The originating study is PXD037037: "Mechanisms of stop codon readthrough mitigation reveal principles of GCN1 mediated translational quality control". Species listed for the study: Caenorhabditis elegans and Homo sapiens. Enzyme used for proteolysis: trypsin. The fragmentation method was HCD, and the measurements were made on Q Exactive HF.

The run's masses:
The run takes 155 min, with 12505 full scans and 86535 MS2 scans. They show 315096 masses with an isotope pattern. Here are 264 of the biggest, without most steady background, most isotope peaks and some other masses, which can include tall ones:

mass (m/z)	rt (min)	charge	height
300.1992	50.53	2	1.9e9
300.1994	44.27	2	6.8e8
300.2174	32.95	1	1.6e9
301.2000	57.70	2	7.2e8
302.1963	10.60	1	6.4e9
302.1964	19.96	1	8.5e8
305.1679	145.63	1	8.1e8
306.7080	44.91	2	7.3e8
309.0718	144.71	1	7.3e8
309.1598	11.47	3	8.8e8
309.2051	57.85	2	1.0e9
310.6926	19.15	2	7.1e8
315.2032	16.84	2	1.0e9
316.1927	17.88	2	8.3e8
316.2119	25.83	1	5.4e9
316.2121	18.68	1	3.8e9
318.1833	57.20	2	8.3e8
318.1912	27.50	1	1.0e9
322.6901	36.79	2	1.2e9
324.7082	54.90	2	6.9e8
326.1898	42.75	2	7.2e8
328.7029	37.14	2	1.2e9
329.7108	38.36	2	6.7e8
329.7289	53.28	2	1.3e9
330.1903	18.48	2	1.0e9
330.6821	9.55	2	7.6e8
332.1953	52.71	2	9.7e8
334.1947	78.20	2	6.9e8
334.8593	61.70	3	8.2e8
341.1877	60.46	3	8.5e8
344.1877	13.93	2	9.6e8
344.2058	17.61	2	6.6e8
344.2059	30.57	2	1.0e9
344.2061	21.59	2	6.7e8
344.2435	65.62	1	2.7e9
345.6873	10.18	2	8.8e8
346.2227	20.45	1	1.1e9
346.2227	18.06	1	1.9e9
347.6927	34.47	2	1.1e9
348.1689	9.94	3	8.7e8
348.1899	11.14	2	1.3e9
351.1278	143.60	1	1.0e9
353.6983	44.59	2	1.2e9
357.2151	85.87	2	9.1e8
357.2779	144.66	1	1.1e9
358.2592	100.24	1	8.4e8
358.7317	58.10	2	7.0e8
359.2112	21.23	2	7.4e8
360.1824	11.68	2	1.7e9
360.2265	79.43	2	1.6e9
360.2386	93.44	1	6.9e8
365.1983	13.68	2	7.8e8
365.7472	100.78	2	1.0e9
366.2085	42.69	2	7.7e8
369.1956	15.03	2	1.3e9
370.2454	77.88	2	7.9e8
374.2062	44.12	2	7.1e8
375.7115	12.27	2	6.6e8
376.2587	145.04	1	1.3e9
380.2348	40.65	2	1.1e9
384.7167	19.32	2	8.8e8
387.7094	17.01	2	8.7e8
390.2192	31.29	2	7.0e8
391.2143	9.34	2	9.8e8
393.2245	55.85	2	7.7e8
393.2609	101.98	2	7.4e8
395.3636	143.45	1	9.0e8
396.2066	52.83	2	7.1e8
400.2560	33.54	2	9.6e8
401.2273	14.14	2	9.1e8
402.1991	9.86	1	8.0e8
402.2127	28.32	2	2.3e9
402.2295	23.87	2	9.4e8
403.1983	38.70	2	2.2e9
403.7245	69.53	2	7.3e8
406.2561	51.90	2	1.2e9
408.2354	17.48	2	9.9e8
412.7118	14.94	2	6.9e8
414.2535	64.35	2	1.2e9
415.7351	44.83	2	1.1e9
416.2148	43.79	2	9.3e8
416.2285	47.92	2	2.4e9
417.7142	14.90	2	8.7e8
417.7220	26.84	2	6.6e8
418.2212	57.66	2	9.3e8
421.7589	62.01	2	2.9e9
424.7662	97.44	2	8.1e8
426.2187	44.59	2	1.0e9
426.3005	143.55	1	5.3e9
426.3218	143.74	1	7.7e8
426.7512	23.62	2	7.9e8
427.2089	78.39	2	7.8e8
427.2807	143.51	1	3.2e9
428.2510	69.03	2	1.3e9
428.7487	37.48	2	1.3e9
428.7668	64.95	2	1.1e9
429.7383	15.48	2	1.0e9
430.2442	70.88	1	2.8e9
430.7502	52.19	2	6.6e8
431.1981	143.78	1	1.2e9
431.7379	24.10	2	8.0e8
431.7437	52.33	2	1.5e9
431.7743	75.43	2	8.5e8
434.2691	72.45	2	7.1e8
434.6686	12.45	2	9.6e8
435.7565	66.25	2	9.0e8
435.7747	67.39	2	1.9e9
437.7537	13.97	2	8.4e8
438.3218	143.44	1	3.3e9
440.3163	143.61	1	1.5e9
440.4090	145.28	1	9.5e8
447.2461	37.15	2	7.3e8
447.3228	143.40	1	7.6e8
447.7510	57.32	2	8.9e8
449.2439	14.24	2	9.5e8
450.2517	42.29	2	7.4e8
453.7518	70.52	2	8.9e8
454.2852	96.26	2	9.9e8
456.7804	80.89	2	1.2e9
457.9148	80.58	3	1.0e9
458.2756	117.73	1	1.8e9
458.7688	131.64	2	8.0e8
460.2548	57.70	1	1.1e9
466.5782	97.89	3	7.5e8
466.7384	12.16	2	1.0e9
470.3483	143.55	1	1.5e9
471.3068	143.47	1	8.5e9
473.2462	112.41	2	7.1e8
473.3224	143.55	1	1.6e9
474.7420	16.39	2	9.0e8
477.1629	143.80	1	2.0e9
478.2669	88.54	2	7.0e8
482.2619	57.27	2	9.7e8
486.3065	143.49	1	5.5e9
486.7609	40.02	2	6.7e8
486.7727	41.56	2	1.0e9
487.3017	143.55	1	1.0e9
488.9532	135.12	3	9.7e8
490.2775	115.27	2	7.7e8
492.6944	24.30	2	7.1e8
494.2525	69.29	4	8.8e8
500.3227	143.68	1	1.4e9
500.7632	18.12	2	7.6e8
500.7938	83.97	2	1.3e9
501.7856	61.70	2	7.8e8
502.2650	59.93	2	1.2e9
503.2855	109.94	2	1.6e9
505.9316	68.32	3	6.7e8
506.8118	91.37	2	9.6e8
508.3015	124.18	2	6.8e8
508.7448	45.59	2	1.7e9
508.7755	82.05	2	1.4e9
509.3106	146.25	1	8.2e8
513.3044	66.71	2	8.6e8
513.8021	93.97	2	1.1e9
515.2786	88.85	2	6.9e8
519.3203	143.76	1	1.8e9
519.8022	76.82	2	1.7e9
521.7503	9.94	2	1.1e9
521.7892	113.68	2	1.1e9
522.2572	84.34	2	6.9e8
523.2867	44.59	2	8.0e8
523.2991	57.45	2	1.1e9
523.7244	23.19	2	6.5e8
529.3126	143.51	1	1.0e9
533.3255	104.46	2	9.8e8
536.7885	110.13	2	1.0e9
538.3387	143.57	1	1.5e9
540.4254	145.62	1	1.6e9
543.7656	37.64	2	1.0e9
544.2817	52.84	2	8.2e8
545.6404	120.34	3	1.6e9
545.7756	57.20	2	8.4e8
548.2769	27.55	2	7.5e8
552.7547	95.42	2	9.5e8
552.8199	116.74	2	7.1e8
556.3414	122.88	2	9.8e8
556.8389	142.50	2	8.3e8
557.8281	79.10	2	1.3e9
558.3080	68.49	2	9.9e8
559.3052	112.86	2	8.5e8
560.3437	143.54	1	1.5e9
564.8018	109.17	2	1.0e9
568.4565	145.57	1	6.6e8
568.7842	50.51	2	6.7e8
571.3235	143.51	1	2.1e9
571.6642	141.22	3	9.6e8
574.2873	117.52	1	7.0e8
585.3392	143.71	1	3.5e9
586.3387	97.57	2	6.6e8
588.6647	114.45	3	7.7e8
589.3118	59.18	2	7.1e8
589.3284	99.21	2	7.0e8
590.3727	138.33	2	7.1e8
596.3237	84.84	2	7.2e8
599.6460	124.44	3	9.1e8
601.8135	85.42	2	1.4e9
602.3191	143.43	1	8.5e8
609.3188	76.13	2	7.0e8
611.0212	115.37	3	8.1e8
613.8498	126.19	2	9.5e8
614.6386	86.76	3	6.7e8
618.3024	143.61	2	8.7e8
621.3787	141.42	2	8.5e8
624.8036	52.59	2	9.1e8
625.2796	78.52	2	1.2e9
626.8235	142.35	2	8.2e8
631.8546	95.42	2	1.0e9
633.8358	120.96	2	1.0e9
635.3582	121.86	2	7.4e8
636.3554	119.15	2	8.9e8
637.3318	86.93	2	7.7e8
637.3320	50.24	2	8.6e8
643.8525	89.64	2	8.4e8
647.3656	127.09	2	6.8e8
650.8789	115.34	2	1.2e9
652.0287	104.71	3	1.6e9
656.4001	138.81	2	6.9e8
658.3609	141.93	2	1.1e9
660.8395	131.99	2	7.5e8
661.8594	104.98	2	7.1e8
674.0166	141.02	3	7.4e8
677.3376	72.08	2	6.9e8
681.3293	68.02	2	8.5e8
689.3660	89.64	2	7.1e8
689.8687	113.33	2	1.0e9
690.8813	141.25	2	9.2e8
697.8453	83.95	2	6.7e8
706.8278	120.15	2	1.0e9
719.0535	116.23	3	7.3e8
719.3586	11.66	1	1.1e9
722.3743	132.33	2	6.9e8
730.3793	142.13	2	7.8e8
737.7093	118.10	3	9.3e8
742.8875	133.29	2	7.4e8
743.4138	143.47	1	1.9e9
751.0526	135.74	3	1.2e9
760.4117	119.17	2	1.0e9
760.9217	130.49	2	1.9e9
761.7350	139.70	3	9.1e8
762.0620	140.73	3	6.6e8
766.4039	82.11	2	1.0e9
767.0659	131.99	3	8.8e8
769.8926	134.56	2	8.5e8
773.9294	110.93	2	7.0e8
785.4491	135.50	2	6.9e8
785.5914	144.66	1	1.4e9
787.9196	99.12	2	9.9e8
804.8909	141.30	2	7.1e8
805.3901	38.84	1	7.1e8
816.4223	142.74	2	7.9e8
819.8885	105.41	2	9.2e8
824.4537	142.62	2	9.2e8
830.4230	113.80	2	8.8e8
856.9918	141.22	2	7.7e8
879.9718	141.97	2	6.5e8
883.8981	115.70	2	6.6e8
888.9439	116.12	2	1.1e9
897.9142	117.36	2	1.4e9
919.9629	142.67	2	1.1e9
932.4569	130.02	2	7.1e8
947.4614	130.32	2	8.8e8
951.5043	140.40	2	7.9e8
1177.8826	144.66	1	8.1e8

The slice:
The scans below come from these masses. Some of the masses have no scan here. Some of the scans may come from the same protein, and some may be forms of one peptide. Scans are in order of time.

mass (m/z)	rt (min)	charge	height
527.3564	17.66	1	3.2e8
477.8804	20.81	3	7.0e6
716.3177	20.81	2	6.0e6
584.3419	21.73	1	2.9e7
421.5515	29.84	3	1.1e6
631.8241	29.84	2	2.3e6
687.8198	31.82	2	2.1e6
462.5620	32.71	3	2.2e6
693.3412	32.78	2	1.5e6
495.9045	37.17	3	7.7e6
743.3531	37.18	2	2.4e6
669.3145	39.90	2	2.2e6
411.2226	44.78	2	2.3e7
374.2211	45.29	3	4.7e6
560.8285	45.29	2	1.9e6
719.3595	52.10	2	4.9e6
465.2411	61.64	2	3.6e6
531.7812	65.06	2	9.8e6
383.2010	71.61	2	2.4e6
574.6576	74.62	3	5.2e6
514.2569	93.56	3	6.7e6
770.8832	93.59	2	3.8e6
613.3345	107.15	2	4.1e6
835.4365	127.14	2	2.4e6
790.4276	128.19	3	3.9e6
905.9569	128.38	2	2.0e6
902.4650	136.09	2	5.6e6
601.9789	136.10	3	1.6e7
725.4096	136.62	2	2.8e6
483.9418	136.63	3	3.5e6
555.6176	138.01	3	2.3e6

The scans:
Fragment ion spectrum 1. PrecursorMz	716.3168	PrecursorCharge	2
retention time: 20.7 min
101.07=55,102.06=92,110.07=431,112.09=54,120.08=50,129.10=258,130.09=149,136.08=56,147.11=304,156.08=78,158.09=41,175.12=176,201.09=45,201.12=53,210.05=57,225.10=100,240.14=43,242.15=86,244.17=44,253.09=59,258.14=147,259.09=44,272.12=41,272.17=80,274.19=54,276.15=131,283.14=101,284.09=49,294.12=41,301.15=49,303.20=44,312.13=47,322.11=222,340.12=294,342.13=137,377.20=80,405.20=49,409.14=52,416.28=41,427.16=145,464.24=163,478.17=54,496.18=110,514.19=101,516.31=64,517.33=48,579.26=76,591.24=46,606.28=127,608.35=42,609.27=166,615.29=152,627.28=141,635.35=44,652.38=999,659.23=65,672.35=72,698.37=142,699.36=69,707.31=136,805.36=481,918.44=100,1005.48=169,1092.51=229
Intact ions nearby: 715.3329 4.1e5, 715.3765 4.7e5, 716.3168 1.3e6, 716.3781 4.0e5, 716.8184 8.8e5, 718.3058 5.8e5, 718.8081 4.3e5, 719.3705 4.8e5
Explained peaks:
y1+	147.11
y2+	276.15
y3+	377.20
y4+	464.24
y5+	579.26
y7+	805.36
y8+	918.44
y9+	1005.48
y10+	1092.51
y11++	615.29
b3+	340.12
b4+	427.16
b5+	514.19
b6+	627.28
y1-H2O+	129.10
y1-NH3+	130.09
y2-H2O+	258.14
y11-H2O++	606.28
b3-H2O+	322.11
b4-H2O+	409.14
b5-H2O+	496.18
b6-H2O+	609.27
a3+	312.13
p-H2O++	707.31
int. SL	201.12
int. HS	225.10
int. DH	253.09
int. PED	342.13
imm E	102.06
imm H	110.07
Assignment: SDHSSLPEDSTEK (0.99)
Protein: DNA-directed RNA polymerase RpoA/D/Rpb3-type domain-containing protein (rpb-3, Q93338)

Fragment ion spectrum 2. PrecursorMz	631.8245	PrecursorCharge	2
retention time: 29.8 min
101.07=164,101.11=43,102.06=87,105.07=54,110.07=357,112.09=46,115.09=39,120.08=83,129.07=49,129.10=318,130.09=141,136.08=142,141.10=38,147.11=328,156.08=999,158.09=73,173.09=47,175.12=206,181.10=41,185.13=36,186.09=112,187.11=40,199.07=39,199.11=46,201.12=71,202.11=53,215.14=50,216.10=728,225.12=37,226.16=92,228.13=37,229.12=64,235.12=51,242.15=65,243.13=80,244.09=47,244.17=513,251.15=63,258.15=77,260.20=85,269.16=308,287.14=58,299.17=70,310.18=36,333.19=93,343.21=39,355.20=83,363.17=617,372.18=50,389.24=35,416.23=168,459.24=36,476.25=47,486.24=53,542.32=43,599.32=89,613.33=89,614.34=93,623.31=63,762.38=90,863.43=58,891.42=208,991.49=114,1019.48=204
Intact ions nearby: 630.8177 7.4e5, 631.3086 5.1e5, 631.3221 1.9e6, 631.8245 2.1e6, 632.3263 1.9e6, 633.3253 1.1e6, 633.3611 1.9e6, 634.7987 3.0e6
Explained peaks:
y1+	147.11
y2+	244.17
b5+	599.32
b6+	762.38
b7+	891.42
b8+	1019.48
y1-H2O+	129.10
y1-NH3+	130.09
y2-H2O+	226.16
y3-NH3+	355.20
a7+	863.43
a8+	991.49
p-NH3++	623.31
imm Q	101.07
imm K	101.11
imm E	102.06
imm R-NH3	112.09
imm Y	136.08
Assignment: REAELYEQPK (0.99)
Protein: RNA polymerase II-associated factor 1 homolog (pafo-1, P90783)

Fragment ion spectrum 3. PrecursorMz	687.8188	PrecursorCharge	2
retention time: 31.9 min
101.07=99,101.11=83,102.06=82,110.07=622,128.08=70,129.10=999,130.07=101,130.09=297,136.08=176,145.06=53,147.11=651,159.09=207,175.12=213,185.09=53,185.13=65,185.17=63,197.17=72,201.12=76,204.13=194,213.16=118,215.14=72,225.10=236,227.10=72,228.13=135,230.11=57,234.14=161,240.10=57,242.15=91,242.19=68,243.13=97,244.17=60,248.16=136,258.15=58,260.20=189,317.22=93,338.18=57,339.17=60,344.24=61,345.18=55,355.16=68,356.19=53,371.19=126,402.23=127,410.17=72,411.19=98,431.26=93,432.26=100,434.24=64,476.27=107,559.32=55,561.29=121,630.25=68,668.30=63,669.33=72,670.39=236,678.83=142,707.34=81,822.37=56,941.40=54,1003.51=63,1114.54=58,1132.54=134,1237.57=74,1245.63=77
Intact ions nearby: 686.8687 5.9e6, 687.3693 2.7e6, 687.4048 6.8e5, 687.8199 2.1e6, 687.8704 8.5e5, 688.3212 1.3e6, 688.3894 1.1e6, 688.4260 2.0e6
Explained peaks:
y1+	147.11
y2+	248.16
y3+	434.24
y6+	707.34
y7+	822.37
y11+	1237.57
b2+	225.10
b6+	668.30
b9+	941.40
y1-H2O+	129.10
y1-NH3+	130.09
y10-H2O+	1132.54
imm Q	101.07
imm K	101.11
imm E	102.06
imm H	110.07
imm W	159.09
Assignment: HSQTVDGSEWTK (0.99)
Protein: Regulator of nonsense transcripts 1 (smg-2, O76512)

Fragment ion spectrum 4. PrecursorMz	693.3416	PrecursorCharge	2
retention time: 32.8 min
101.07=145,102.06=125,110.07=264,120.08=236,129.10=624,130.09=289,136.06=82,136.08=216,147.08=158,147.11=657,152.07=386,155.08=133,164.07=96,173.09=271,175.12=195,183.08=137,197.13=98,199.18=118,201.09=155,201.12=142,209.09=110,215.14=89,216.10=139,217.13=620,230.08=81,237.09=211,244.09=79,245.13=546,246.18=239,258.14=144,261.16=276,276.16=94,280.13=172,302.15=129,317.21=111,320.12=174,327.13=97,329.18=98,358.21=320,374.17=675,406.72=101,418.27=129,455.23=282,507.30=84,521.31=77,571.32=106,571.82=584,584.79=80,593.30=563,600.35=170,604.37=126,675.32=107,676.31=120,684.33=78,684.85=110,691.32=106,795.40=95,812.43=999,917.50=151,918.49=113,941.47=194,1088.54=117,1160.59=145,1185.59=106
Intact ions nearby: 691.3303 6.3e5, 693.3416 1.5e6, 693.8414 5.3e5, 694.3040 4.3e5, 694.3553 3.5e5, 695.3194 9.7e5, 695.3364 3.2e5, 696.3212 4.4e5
Explained peaks:
y1+	147.11
y2+	261.16
y3+	358.21
y5+	600.35
y7+	812.43
y7++	406.72
y8+	941.47
y9+	1088.54
y10+	1185.59
y10++	593.30
b2+	201.09
y1-H2O+	129.10
y1-NH3+	130.09
y7-NH3+	795.40
y10-NH3++	584.79
b2-H2O+	183.08
b3-H2O+	280.13
a1+	102.06
a2+	173.09
p-H2O++	684.33
int. PDN	327.13
int. PFE	374.17
int. PDNK	455.23
imm F	120.08
Assignment: EAPFEPDNKPNK (0.99)
Protein: DNA-directed RNA polymerase RpoA/D/Rpb3-type domain-containing protein (rpb-3, Q93338)

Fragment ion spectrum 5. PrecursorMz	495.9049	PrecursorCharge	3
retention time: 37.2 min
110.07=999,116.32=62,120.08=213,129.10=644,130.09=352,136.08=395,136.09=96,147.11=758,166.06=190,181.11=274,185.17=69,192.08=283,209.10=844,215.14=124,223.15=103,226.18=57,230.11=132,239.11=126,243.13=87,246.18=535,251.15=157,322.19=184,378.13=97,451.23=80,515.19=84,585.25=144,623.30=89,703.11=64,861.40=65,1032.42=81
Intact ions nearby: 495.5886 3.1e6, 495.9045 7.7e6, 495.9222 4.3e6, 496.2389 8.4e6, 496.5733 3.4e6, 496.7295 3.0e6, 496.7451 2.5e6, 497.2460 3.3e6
Explained peaks:
y1+	147.11
y2+	246.18
y3++	181.11
y5+	623.30
y7+	861.40
b2+	209.10
b3+	322.19
b4+	451.23
y1-H2O+	129.10
y1-NH3+	130.09
int. LE-CO	215.14
int. TH	239.11
int. LE	243.13
int. HL	251.15
int. FDD	378.13
int. HFDD	515.19
imm H	110.07
imm F	120.08
Assignment: AHLESSTHFDDVK (0.99)
Protein: 4Fe-4S ferredoxin-type domain-containing protein (cid-1, Q09409)

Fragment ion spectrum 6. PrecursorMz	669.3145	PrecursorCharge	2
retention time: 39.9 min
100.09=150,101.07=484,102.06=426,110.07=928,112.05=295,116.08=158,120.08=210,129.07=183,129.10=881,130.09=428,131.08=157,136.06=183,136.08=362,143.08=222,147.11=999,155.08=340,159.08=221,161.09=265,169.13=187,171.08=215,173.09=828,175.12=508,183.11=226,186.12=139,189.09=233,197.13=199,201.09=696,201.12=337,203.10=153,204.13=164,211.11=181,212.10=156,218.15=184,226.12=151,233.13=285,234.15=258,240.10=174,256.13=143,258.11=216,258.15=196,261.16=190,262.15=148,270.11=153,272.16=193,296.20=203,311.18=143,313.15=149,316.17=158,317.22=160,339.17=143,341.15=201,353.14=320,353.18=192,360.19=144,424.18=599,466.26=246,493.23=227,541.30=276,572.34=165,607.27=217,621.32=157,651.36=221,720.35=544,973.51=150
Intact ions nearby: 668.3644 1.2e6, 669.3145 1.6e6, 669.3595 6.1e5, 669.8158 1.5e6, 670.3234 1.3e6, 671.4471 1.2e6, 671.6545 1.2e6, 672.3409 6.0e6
Explained peaks:
y1+	147.11
y2+	234.15
y5+	493.23
y6+	607.27
y7+	720.35
b2+	189.09
y1-H2O+	129.10
y1-NH3+	130.09
b2-H2O+	171.08
b3-H2O+	258.11
a2+	161.09
Assignment: TSSDNILNSGDSK (0.99)
Protein: Protein adenylyltransferase fic-1 (fic-1, Q23544)

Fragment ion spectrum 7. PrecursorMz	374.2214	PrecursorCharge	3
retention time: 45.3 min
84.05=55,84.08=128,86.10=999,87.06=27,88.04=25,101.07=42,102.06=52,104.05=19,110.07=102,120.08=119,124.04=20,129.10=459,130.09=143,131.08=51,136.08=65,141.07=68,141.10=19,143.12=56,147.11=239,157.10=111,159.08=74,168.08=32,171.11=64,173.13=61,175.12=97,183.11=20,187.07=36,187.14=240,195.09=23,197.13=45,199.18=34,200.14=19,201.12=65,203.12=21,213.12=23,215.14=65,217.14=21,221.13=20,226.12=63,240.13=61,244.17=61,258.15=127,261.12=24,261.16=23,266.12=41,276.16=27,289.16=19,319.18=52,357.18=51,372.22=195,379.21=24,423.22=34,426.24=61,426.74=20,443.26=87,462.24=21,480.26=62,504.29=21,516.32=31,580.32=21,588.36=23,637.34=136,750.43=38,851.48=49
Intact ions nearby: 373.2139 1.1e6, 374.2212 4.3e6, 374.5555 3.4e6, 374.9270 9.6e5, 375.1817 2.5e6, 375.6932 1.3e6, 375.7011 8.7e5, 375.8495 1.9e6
Explained peaks:
y1+	147.11
y3+	372.22
y4+	443.26
y5+	580.32
y6+	637.34
y6++	319.18
y7+	750.43
y8+	851.48
y8++	426.24
y10++	504.29
b2+	171.11
y1-H2O+	129.10
y1-NH3+	130.09
y2-NH3+	258.15
a2+	143.12
int. GV	157.10
int. VT-CO	173.13
int. VT-H2O	183.11
int. TI-CO	187.14
int. GH	195.09
int. TI-H2O	197.13
int. VT	201.12
int. TI	215.14
int. PQ	226.12
int. GHA	266.12
int. IGHA	379.21
imm Q-NH3	84.05
imm K-NH3	84.08
imm L/I	86.10
imm Q	101.07
imm H	110.07
Assignment: IGVTIGHAPQK (0.99)
Protein: Large ribosomal subunit protein bL17m (mrpl-17, Q9N3F3)

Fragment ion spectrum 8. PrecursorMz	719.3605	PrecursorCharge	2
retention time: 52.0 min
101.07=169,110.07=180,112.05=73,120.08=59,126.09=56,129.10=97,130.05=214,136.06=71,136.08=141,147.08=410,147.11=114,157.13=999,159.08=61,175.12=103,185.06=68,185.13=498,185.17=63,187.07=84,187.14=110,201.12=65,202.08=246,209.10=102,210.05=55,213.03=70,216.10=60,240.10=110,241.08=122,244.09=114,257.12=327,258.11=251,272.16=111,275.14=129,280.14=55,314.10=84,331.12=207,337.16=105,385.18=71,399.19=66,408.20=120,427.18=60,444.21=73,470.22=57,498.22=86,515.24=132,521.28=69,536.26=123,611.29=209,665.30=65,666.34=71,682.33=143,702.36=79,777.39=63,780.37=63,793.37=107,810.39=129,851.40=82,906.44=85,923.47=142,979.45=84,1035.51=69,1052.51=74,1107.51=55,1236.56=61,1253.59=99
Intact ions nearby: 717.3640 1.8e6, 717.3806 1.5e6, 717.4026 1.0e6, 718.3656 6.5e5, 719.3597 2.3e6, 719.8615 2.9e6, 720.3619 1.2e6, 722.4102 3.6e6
Explained peaks:
y1+	147.08
y2+	275.14
y5+	611.29
y6+	682.33
y7+	810.39
y8+	923.47
y9+	1052.51
y11+	1253.59
b2+	185.13
b3+	272.16
b5+	515.24
b10+	1035.51
y1-NH3+	130.05
y2-H2O+	257.12
y2-NH3+	258.11
y3-H2O+	385.18
y6-NH3+	665.30
y7-NH3+	793.37
y8-NH3+	906.44
y11-NH3+	1236.56
b5-NH3+	498.22
a2+	157.13
int. LS	201.12
int. SN	202.08
int. AH	209.10
int. NE-CO	216.10
int. NE	244.09
int. AHA	280.14
int. SNE	331.12
int. QAH	337.16
int. QAHA	408.20
int. LSNE	444.21
imm Q	101.07
imm H	110.07
Assignment: ALSNELQAHAQQQ (0.99)
Protein: DNA-directed RNA polymerase RpoA/D/Rpb3-type domain-containing protein (rpb-3, Q93338)

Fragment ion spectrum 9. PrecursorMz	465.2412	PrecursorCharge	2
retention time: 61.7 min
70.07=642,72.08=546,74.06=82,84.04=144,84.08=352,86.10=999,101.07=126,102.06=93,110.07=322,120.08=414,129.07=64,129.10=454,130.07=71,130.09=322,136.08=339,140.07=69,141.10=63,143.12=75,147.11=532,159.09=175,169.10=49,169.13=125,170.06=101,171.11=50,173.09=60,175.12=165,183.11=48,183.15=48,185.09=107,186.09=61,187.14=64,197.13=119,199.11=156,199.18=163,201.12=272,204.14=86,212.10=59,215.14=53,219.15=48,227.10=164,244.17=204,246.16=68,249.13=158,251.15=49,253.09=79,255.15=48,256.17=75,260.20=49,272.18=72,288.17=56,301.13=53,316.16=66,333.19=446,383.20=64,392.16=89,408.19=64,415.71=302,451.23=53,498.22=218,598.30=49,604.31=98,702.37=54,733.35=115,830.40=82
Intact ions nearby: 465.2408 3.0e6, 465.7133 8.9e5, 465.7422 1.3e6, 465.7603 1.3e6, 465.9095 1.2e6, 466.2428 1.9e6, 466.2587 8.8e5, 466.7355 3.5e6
Explained peaks:
y1+	147.11
y2+	333.19
y5+	604.31
y6+	733.35
y7+	830.40
y7++	415.71
b2+	197.13
y1-H2O+	129.10
y1-NH3+	130.09
y2-NH3+	316.16
a2+	169.13
int. PEGVD	498.22
imm P	70.07
imm V	72.08
imm E-H2O	84.04
imm K-NH3	84.08
imm E	102.06
imm W	159.09
Assignment: VPEGVDWK (0.99)
Protein: Alanine--glyoxylate aminotransferase (agxt-1, Q94055)

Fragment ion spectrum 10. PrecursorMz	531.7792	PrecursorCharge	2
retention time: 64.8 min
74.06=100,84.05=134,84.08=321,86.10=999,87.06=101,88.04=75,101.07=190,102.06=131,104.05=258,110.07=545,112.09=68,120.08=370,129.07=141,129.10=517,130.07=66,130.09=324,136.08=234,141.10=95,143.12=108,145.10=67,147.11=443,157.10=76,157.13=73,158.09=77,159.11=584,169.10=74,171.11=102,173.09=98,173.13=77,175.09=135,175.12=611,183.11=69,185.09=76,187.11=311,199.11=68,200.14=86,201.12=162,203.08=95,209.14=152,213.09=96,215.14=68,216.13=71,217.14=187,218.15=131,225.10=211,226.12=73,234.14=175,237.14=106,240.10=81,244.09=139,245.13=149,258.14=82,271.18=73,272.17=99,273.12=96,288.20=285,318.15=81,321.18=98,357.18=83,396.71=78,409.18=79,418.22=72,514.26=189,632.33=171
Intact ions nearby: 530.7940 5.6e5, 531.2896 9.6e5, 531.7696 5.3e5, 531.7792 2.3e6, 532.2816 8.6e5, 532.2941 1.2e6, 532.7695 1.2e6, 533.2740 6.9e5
Explained peaks:
y1+	147.11
y2+	234.14
y3+	321.18
y6+	632.33
b2+	187.11
b3+	318.15
y1-H2O+	129.10
y1-NH3+	130.09
y2-H2O+	216.13
b2-H2O+	169.10
a2+	159.11
imm K-NH3	84.08
imm L/I	86.10
imm D	88.04
imm M	104.05
Assignment: SVMIVPDSSK (0.99)
Protein: DUF155 domain-containing protein (CELE_ZK1010.2, G5EEZ0)

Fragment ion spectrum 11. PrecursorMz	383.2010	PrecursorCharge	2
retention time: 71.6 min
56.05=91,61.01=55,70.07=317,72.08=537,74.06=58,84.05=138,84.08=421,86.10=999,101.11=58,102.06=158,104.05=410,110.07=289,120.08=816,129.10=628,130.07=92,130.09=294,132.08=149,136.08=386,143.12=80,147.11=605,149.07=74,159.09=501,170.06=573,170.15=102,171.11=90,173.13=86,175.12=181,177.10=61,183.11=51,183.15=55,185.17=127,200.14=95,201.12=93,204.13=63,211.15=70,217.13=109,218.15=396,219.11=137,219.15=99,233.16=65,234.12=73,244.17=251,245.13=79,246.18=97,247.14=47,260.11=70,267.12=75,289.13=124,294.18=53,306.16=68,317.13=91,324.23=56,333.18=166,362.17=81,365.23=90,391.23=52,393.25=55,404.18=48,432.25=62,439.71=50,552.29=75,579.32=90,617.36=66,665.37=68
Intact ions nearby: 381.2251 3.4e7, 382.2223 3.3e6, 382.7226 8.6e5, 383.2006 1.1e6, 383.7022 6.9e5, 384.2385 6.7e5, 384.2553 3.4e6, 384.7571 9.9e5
Explained peaks: nothing assigned
Assignment: unassigned

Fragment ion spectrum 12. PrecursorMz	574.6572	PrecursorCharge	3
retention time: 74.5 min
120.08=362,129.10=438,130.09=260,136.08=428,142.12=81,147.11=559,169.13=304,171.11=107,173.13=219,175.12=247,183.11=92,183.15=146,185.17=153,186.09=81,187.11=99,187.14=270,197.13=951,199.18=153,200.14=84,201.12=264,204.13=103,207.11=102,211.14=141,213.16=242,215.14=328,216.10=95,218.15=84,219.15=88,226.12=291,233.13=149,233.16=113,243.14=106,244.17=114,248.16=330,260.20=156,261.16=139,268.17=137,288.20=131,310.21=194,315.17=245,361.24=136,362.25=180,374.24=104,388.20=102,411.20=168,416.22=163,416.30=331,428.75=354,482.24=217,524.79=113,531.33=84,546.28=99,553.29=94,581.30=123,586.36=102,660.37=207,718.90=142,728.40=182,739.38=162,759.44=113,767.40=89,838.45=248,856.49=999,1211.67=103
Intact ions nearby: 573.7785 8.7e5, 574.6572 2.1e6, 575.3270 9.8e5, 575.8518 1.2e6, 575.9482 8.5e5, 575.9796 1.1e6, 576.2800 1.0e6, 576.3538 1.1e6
Explained peaks:
y1+	147.11
y3+	416.30
y4+	531.33
y5+	660.37
y6+	759.44
y7+	856.49
y7++	428.75
y11+	1211.67
y13++	718.90
b2+	215.14
b8+	767.40
y1-H2O+	129.10
y1-NH3+	130.09
y3-NH3++	200.14
b2-H2O+	197.13
b3-H2O+	268.17
a2+	187.14
int. PQGQ	411.20
int. PQGQA	482.24
int. PQGQAV	581.30
Assignment: ITAPQGQAVPVEDIRK (0.99)
Protein: Alanine--glyoxylate aminotransferase (agxt-1, Q94055)

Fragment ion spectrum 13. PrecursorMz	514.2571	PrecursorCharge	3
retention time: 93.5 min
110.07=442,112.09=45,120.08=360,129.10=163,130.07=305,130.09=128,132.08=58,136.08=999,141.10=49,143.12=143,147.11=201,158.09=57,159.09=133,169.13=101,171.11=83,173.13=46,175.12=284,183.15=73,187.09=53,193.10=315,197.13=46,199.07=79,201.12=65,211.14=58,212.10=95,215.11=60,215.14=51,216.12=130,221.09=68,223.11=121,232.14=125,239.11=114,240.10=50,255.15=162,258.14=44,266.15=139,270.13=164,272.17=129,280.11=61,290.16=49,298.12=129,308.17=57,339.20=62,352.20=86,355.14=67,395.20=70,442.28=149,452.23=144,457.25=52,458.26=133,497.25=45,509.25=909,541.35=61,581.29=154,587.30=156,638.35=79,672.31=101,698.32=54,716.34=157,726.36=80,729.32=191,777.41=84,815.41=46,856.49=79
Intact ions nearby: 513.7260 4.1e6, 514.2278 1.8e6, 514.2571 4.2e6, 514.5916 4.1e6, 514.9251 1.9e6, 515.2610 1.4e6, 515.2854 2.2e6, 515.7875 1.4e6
Explained peaks:
y1+	175.12
y2+	272.17
y3+	458.26
y4+	587.30
y5+	716.34
y6+	815.41
b2+	239.11
b3+	352.20
b6+	726.36
y1-NH3+	158.09
y2-NH3+	255.15
y5-H2O+	698.32
b4-H2O+	497.25
imm H	110.07
imm R-NH3	112.09
imm Y	136.08
imm W	159.09
Assignment: HTIYPNVEEWPR (0.99)
Protein: DNA-directed RNA polymerase RpoA/D/Rpb3-type domain-containing protein (rpb-3, Q93338)

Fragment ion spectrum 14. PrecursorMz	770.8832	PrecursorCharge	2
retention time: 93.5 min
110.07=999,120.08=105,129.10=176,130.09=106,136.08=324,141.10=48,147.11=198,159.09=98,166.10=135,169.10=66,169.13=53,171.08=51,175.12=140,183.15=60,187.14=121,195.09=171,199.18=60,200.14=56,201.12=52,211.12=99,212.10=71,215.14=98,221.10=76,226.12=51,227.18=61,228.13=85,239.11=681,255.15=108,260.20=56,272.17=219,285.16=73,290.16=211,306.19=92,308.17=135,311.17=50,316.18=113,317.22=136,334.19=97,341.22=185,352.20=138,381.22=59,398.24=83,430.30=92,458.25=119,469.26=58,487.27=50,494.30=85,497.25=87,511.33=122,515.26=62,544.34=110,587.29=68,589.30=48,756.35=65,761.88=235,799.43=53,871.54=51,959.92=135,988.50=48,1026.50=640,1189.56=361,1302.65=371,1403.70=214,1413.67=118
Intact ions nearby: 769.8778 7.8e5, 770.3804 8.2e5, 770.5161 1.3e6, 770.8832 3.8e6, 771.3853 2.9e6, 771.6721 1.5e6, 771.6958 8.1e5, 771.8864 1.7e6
The same neutral mass as scan 13, at another charge and at about the same time. The peaks in common include that scan's b2+, b3+, y1+, y2+, y3+ and y4+.
Explained peaks:
y1+	175.12
y2+	272.17
y3+	458.25
y4+	587.29
y8+	1026.50
y9+	1189.56
y10+	1302.65
y11+	1403.70
b2+	239.11
b3+	352.20
b4+	515.26
y2-NH3+	255.15
b2-H2O+	221.10
b3-H2O+	334.19
b4-H2O+	497.25
a2+	211.12
a4+	487.27
p-H2O++	761.88
int. TI-CO	187.14
int. PN	212.10
int. TI	215.14
int. PNV	311.17
imm H	110.07
imm Y	136.08
imm W	159.09
Assignment: HTIYPNVEEWPR (0.99)
Protein: DNA-directed RNA polymerase RpoA/D/Rpb3-type domain-containing protein (rpb-3, Q93338)

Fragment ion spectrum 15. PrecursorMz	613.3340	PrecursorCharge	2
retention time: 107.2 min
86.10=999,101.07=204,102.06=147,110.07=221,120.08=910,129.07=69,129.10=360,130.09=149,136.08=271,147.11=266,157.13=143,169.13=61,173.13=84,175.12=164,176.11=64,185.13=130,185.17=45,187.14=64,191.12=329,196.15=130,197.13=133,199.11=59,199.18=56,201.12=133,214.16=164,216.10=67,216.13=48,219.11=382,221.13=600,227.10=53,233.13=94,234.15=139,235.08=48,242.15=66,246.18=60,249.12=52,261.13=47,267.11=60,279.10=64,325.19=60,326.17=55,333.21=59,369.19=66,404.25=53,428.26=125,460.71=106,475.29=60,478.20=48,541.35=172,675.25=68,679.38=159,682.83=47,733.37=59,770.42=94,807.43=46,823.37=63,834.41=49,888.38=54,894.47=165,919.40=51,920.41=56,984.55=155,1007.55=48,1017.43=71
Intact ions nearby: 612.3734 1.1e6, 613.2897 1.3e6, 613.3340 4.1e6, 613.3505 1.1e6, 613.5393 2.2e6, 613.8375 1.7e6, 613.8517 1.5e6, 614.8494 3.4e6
Explained peaks:
y1+	147.11
y2+	246.18
y3+	333.21
y4+	404.25
y5+	475.29
y7+	679.38
y8+	807.43
y9+	894.47
y10+	1007.55
b2+	219.11
y1-H2O+	129.10
y1-NH3+	130.09
b7-H2O+	733.37
a2+	191.12
int. AL-CO	157.13
int. LS-CO	173.13
int. AL	185.13
int. LS	201.12
int. SQ	216.10
imm L/I	86.10
imm Q	101.07
imm F	120.08
Assignment: FALSQGFAASVK (0.99)
Protein: DUF155 domain-containing protein (CELE_ZK1010.2, G5EEZ0)

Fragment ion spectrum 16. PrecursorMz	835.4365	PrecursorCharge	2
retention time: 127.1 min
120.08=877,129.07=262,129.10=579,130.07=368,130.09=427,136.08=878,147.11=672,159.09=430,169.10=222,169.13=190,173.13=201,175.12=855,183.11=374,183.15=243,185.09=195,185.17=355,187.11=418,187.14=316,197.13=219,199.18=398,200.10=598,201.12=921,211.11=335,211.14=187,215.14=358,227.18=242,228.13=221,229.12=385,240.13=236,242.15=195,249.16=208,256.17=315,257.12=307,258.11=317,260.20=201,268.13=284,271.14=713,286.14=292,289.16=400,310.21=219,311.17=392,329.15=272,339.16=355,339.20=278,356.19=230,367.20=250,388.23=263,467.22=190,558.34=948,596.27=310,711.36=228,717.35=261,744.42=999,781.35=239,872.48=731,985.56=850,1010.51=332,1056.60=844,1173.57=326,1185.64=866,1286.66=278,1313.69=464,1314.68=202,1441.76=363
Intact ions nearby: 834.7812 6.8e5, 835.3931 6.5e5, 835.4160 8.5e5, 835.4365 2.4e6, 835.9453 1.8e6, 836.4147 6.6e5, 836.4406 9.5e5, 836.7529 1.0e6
Explained peaks:
y1+	175.12
y2+	289.16
y3+	388.23
y5+	558.34
y6+	744.42
y7+	872.48
y8+	985.56
y9+	1056.60
y10+	1185.64
y11+	1313.69
y13+	1441.76
b2+	229.12
b3+	286.14
b2-H2O+	211.11
b3-H2O+	268.13
b4-H2O+	339.16
b5-H2O+	467.22
b6-H2O+	596.27
a2+	201.12
int. GA	129.07
int. AQ	200.10
int. VGA	228.13
int. LQ	242.15
int. GAQ	257.12
int. QE	258.11
int. AQE	329.15
int. VGAQ	356.19
imm W	159.09
Assignment: EVGAQEALQWGLVNR (0.99)
Protein: Enoyl-CoA hydratase (ech-3, Q20376)

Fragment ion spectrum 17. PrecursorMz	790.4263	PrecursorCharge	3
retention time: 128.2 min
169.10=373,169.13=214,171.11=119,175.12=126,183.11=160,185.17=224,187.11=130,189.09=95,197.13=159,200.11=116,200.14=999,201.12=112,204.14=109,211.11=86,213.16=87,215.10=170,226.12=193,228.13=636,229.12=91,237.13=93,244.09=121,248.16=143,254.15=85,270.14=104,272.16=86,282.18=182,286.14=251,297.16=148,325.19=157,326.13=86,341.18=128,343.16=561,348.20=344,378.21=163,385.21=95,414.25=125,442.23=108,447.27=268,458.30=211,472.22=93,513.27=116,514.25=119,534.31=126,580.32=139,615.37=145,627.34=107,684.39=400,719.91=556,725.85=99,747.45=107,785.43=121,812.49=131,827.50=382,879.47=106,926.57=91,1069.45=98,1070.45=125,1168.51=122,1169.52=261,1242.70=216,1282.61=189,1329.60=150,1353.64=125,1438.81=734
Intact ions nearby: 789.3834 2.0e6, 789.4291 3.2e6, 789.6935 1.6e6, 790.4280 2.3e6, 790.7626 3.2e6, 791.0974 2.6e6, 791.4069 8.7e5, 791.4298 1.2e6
Explained peaks:
y2+	248.16
y4+	458.30
y6+	684.39
y7+	812.49
y11+	1242.70
y13+	1438.81
y13++	719.91
y14++	785.43
y16++	879.47
b2+	228.13
b3+	343.16
b4+	442.23
b5+	513.27
b2-NH3+	211.11
b3-NH3+	326.13
a2+	200.14
int. VS-H2O	169.10
int. PV-CO	169.13
int. VA	171.11
int. VT-H2O	183.11
int. VS	187.11
int. TS	189.09
int. PV	197.13
int. VT	201.12
int. DV	215.10
int. ID	229.12
int. AVT-H2O	254.15
int. AVT	272.16
int. DVA	286.14
int. DVAV	385.21
int. PVSTE	514.25
Assignment: NIDVAVTSMPVSTEIKPEPITK (0.99)
Protein: 4Fe-4S ferredoxin-type domain-containing protein (cid-1, Q09409)

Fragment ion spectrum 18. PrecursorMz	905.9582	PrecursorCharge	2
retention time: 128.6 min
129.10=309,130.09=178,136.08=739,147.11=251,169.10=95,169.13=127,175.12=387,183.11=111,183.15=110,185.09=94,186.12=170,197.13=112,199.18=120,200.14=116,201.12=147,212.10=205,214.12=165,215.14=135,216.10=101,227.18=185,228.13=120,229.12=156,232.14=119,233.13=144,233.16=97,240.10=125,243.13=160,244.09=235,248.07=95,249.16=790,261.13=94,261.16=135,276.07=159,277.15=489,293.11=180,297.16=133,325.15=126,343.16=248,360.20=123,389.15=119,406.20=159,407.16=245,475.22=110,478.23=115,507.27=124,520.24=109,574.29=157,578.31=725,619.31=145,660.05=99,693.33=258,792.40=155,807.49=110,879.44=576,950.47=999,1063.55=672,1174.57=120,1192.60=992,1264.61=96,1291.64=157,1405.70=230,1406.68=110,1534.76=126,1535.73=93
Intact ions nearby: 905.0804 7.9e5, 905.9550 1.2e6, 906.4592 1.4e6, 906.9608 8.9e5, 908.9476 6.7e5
Explained peaks:
y1+	175.12
y2+	232.14
y3+	360.20
y4+	507.27
y5+	578.31
y6+	693.33
y7+	792.40
y8+	879.44
y9+	950.47
y10+	1063.55
y11+	1192.60
y12+	1291.64
y13+	1405.70
y14+	1534.76
b2+	277.15
b3+	406.20
b4+	520.24
b5+	619.31
y11-H2O+	1174.57
a2+	249.16
int. NV-CO	186.12
int. VE-CO	201.12
int. NV	214.12
int. EI-CO	215.14
int. EN-CO	216.10
int. VE	229.12
int. EI	243.13
int. EN	244.09
int. YE	293.11
int. ENV-H2O	325.15
int. ENV	343.16
int. YEN	407.16
imm Y	136.08
Assignment: LYENVEIASVDAFQGR (0.99)
Protein: Regulator of nonsense transcripts 1 (smg-2, O76512)

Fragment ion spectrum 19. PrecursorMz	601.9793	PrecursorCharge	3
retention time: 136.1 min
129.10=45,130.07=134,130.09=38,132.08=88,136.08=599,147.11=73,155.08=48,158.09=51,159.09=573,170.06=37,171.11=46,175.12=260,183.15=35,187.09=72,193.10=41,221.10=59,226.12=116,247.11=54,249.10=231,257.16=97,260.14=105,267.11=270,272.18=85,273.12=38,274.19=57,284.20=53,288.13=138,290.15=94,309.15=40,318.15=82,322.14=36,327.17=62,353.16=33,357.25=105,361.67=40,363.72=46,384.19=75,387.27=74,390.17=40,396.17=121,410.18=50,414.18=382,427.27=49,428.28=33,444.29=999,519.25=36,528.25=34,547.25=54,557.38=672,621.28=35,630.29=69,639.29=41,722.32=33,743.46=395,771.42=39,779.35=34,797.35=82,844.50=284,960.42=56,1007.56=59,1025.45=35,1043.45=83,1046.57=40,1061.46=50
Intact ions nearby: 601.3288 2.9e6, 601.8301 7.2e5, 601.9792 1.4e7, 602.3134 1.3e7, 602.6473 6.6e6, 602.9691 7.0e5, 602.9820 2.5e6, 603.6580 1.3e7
Explained peaks:
y1+	175.12
y2+	274.19
y3+	387.27
y4+	444.29
y5+	557.38
y6+	743.46
y7+	844.50
y8+	1007.56
b2+	267.11
b3+	414.18
b5+	639.29
b7+	797.35
b8+	960.42
b9+	1061.46
y1-NH3+	158.09
y2-NH3+	257.16
y4-NH3+	427.27
y6-NH3++	363.72
y9-H2O+	1046.57
b2-H2O+	249.10
b3-H2O+	396.17
b5-H2O+	621.28
b6-H2O+	722.32
b6-H2O++	361.67
b7-H2O+	779.35
b7-H2O++	390.17
b9-H2O+	1043.45
int. IG	171.11
int. PQ	226.12
int. TW-CO	260.14
int. IGL	284.20
int. TW	288.13
int. PQT-H2O	309.15
int. TGY	322.14
int. PQT	327.17
int. PQTG	384.19
int. PQTGY	547.25
imm Y	136.08
imm W	159.09
Assignment: EHFPQTGYTWIGLVR (0.99)
Protein: C-type lectin domain-containing protein (clec-266, H2KZ07)

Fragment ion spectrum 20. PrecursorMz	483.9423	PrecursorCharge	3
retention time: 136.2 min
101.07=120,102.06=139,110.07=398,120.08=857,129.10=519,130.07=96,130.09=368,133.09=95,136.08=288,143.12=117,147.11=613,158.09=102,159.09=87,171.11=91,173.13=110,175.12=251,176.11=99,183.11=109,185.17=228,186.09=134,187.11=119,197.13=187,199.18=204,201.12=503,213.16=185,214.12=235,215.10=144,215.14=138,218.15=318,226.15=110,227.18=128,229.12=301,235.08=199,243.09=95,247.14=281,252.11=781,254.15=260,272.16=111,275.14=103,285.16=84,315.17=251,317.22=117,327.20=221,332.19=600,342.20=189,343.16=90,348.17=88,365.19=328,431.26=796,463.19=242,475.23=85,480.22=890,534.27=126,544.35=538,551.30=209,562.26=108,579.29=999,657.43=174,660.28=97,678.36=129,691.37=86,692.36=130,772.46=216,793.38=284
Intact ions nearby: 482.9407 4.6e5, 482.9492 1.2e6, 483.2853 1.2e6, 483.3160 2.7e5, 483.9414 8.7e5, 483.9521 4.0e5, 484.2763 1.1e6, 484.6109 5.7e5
Explained peaks:
y1+	147.11
y2+	218.15
y3+	332.19
y4+	431.26
y5+	544.35
y6+	657.43
y7+	772.46
b2+	252.11
b3+	365.19
b4+	480.22
b5+	579.29
b6+	678.36
b7+	793.38
y1-H2O+	129.10
y1-NH3+	130.09
y2-NH3+	201.12
y3-NH3+	315.17
b2-NH3+	235.08
b3-NH3+	348.17
b4-NH3+	463.19
b5-NH3+	562.26
b10-NH3++	551.30
int. NA-CO	158.09
int. LV-CO	185.17
int. NA	186.09
int. DV-CO	187.11
int. LL-CO	199.18
int. LV	213.16
int. VN	214.12
int. DV	215.10
int. LL	227.18
int. LD	229.12
int. VNA	285.16
int. LVN	327.20
int. DLL	342.20
imm H	110.07
Assignment: NHLDVVDLLVNAK (0.99)
Protein: KAP NTPase domain-containing protein (kdin-1, A0A061AD72)

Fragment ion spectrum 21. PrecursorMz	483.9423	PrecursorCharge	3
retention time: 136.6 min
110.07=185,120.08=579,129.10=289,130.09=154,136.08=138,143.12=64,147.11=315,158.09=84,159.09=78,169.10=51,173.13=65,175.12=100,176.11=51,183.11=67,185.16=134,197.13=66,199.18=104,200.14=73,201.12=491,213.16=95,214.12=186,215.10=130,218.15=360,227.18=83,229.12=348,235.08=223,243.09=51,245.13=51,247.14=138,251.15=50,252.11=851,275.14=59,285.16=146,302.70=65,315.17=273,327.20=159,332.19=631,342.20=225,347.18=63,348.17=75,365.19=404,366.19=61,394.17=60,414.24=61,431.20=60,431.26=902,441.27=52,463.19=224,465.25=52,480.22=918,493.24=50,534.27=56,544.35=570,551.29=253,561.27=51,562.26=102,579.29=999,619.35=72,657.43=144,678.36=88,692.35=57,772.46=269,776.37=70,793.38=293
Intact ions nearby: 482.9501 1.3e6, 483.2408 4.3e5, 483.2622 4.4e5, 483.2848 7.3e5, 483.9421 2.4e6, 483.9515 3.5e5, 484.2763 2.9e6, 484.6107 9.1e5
Same precursor as scan 20 and at about the same time. The peaks in common include that scan's b7+, y1+, y2+, y3+, y4+, y5+, y6+ and y7+.
Explained peaks:
y1+	147.11
y2+	218.15
y3+	332.19
y4+	431.26
y5+	544.35
y6+	657.43
y7+	772.46
b2+	252.11
b3+	365.19
b4+	480.22
b5+	579.29
b6+	678.36
b7+	793.38
y1-H2O+	129.10
y1-NH3+	130.09
y2-H2O+	200.14
y2-NH3+	201.12
y3-NH3+	315.17
y4-NH3+	414.24
b2-NH3+	235.08
b3-H2O+	347.18
b3-NH3+	348.17
b4-NH3+	463.19
b5-NH3+	562.26
b10-NH3++	551.29
int. LV-CO	185.16
int. LL-CO	199.18
int. LV	213.16
int. VN	214.12
int. DV	215.10
int. LL	227.18
int. LD	229.12
int. HL	251.15
int. VNA	285.16
int. LVN	327.20
int. DLL	342.20
int. VDLL	441.27
imm H	110.07
Assignment: NHLDVVDLLVNAK (0.99)
Protein: KAP NTPase domain-containing protein (kdin-1, A0A061AD72)

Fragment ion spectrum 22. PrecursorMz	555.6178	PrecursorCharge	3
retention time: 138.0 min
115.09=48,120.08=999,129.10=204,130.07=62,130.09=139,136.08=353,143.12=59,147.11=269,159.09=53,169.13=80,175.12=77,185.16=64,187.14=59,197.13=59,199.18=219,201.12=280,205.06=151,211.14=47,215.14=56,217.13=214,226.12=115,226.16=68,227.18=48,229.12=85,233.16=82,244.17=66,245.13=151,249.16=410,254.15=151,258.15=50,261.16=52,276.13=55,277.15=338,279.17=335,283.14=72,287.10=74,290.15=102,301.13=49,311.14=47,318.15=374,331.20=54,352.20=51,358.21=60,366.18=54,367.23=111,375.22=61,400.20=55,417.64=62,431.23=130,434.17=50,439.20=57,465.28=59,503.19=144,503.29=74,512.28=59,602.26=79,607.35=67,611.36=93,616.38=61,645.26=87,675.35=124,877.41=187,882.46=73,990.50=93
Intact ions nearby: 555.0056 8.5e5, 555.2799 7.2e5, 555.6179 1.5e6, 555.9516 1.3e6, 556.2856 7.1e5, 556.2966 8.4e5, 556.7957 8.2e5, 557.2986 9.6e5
Explained peaks:
y1+	147.11
y3+	375.22
y4+	512.28
y7+	877.41
y7++	439.20
b2+	205.06
b3+	318.15
b4+	431.23
b6+	675.35
b9+	990.50
y1-H2O+	129.10
y1-NH3+	130.09
y2-H2O+	258.15
b3-CH4SO+	254.15
b4-CH4SO+	367.23
a3+	290.15
int. IPF	358.21
int. HVE	366.18
int. YHV	400.20
int. SDYH	503.19
imm F	120.08
imm Y	136.08
Assignment: M(+15.99)GLIPFISDYHVEK (0.99)
Protein: DNA-directed RNA polymerase RpoA/D/Rpb3-type domain-containing protein (rpb-3, Q93338)

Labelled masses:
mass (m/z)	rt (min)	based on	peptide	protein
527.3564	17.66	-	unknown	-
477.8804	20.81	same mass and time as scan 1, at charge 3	SDHSSLPEDSTEK	rpb-3
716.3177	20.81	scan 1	SDHSSLPEDSTEK	rpb-3
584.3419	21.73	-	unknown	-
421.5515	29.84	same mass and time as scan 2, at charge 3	REAELYEQPK	pafo-1
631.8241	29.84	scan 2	REAELYEQPK	pafo-1
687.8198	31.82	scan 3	HSQTVDGSEWTK	smg-2
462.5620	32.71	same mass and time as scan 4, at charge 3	EAPFEPDNKPNK	rpb-3
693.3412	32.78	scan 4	EAPFEPDNKPNK	rpb-3
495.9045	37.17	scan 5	AHLESSTHFDDVK	cid-1
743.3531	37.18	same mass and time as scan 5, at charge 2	AHLESSTHFDDVK	cid-1
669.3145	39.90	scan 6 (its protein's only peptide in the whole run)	TSSDNILNSGDSK	fic-1 (rests on one peptide)
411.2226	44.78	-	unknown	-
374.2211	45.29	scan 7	IGVTIGHAPQK	mrpl-17
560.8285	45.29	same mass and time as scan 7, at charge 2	IGVTIGHAPQK	mrpl-17
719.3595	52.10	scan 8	ALSNELQAHAQQQ	rpb-3
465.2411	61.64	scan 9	VPEGVDWK	agxt-1
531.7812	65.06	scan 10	SVMIVPDSSK	DUF155 domain-containing protein (G5EEZ0)
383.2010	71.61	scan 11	unknown	-
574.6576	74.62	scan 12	ITAPQGQAVPVEDIRK	agxt-1
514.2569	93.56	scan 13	HTIYPNVEEWPR	rpb-3
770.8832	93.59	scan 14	HTIYPNVEEWPR	rpb-3
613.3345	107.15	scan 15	FALSQGFAASVK	DUF155 domain-containing protein (G5EEZ0)
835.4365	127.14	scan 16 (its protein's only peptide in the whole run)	EVGAQEALQWGLVNR	ech-3 (rests on one peptide)
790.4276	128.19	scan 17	NIDVAVTSMPVSTEIKPEPITK	cid-1
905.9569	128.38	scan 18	LYENVEIASVDAFQGR	smg-2
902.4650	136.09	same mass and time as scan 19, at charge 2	EHFPQTGYTWIGLVR	clec-266
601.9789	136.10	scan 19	EHFPQTGYTWIGLVR	clec-266
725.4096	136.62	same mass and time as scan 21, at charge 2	NHLDVVDLLVNAK	kdin-1
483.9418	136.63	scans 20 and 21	NHLDVVDLLVNAK	kdin-1
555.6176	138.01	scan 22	M(+15.99)GLIPFISDYHVEK	rpb-3

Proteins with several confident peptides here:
- Scans 1, 4, 8, 13, 14 and 22: 5 peptides of DNA-directed RNA polymerase RpoA/D/Rpb3-type domain-containing protein (rpb-3, Q93338). These scans cover residues 68-81, 200-236 and 270-282 of its 282 residues.
- Scans 3 and 18: 2 peptides of Regulator of nonsense transcripts 1 (smg-2, O76512). These scans cover residues 339-350 and 791-806 of its 1069 residues.
- Scans 5 and 17: 2 peptides of 4Fe-4S ferredoxin-type domain-containing protein (cid-1, Q09409). These scans cover residues 289-301 and 834-855 of its 1425 residues.
- Scans 9 and 12: 2 peptides of Alanine--glyoxylate aminotransferase (agxt-1, Q94055). These scans cover residues 143-158 and 343-350 of its 405 residues.
- Scans 10 and 15: 2 peptides of DUF155 domain-containing protein (CELE_ZK1010.2, G5EEZ0). These scans cover residues 207-218 and 356-365 of its 374 residues.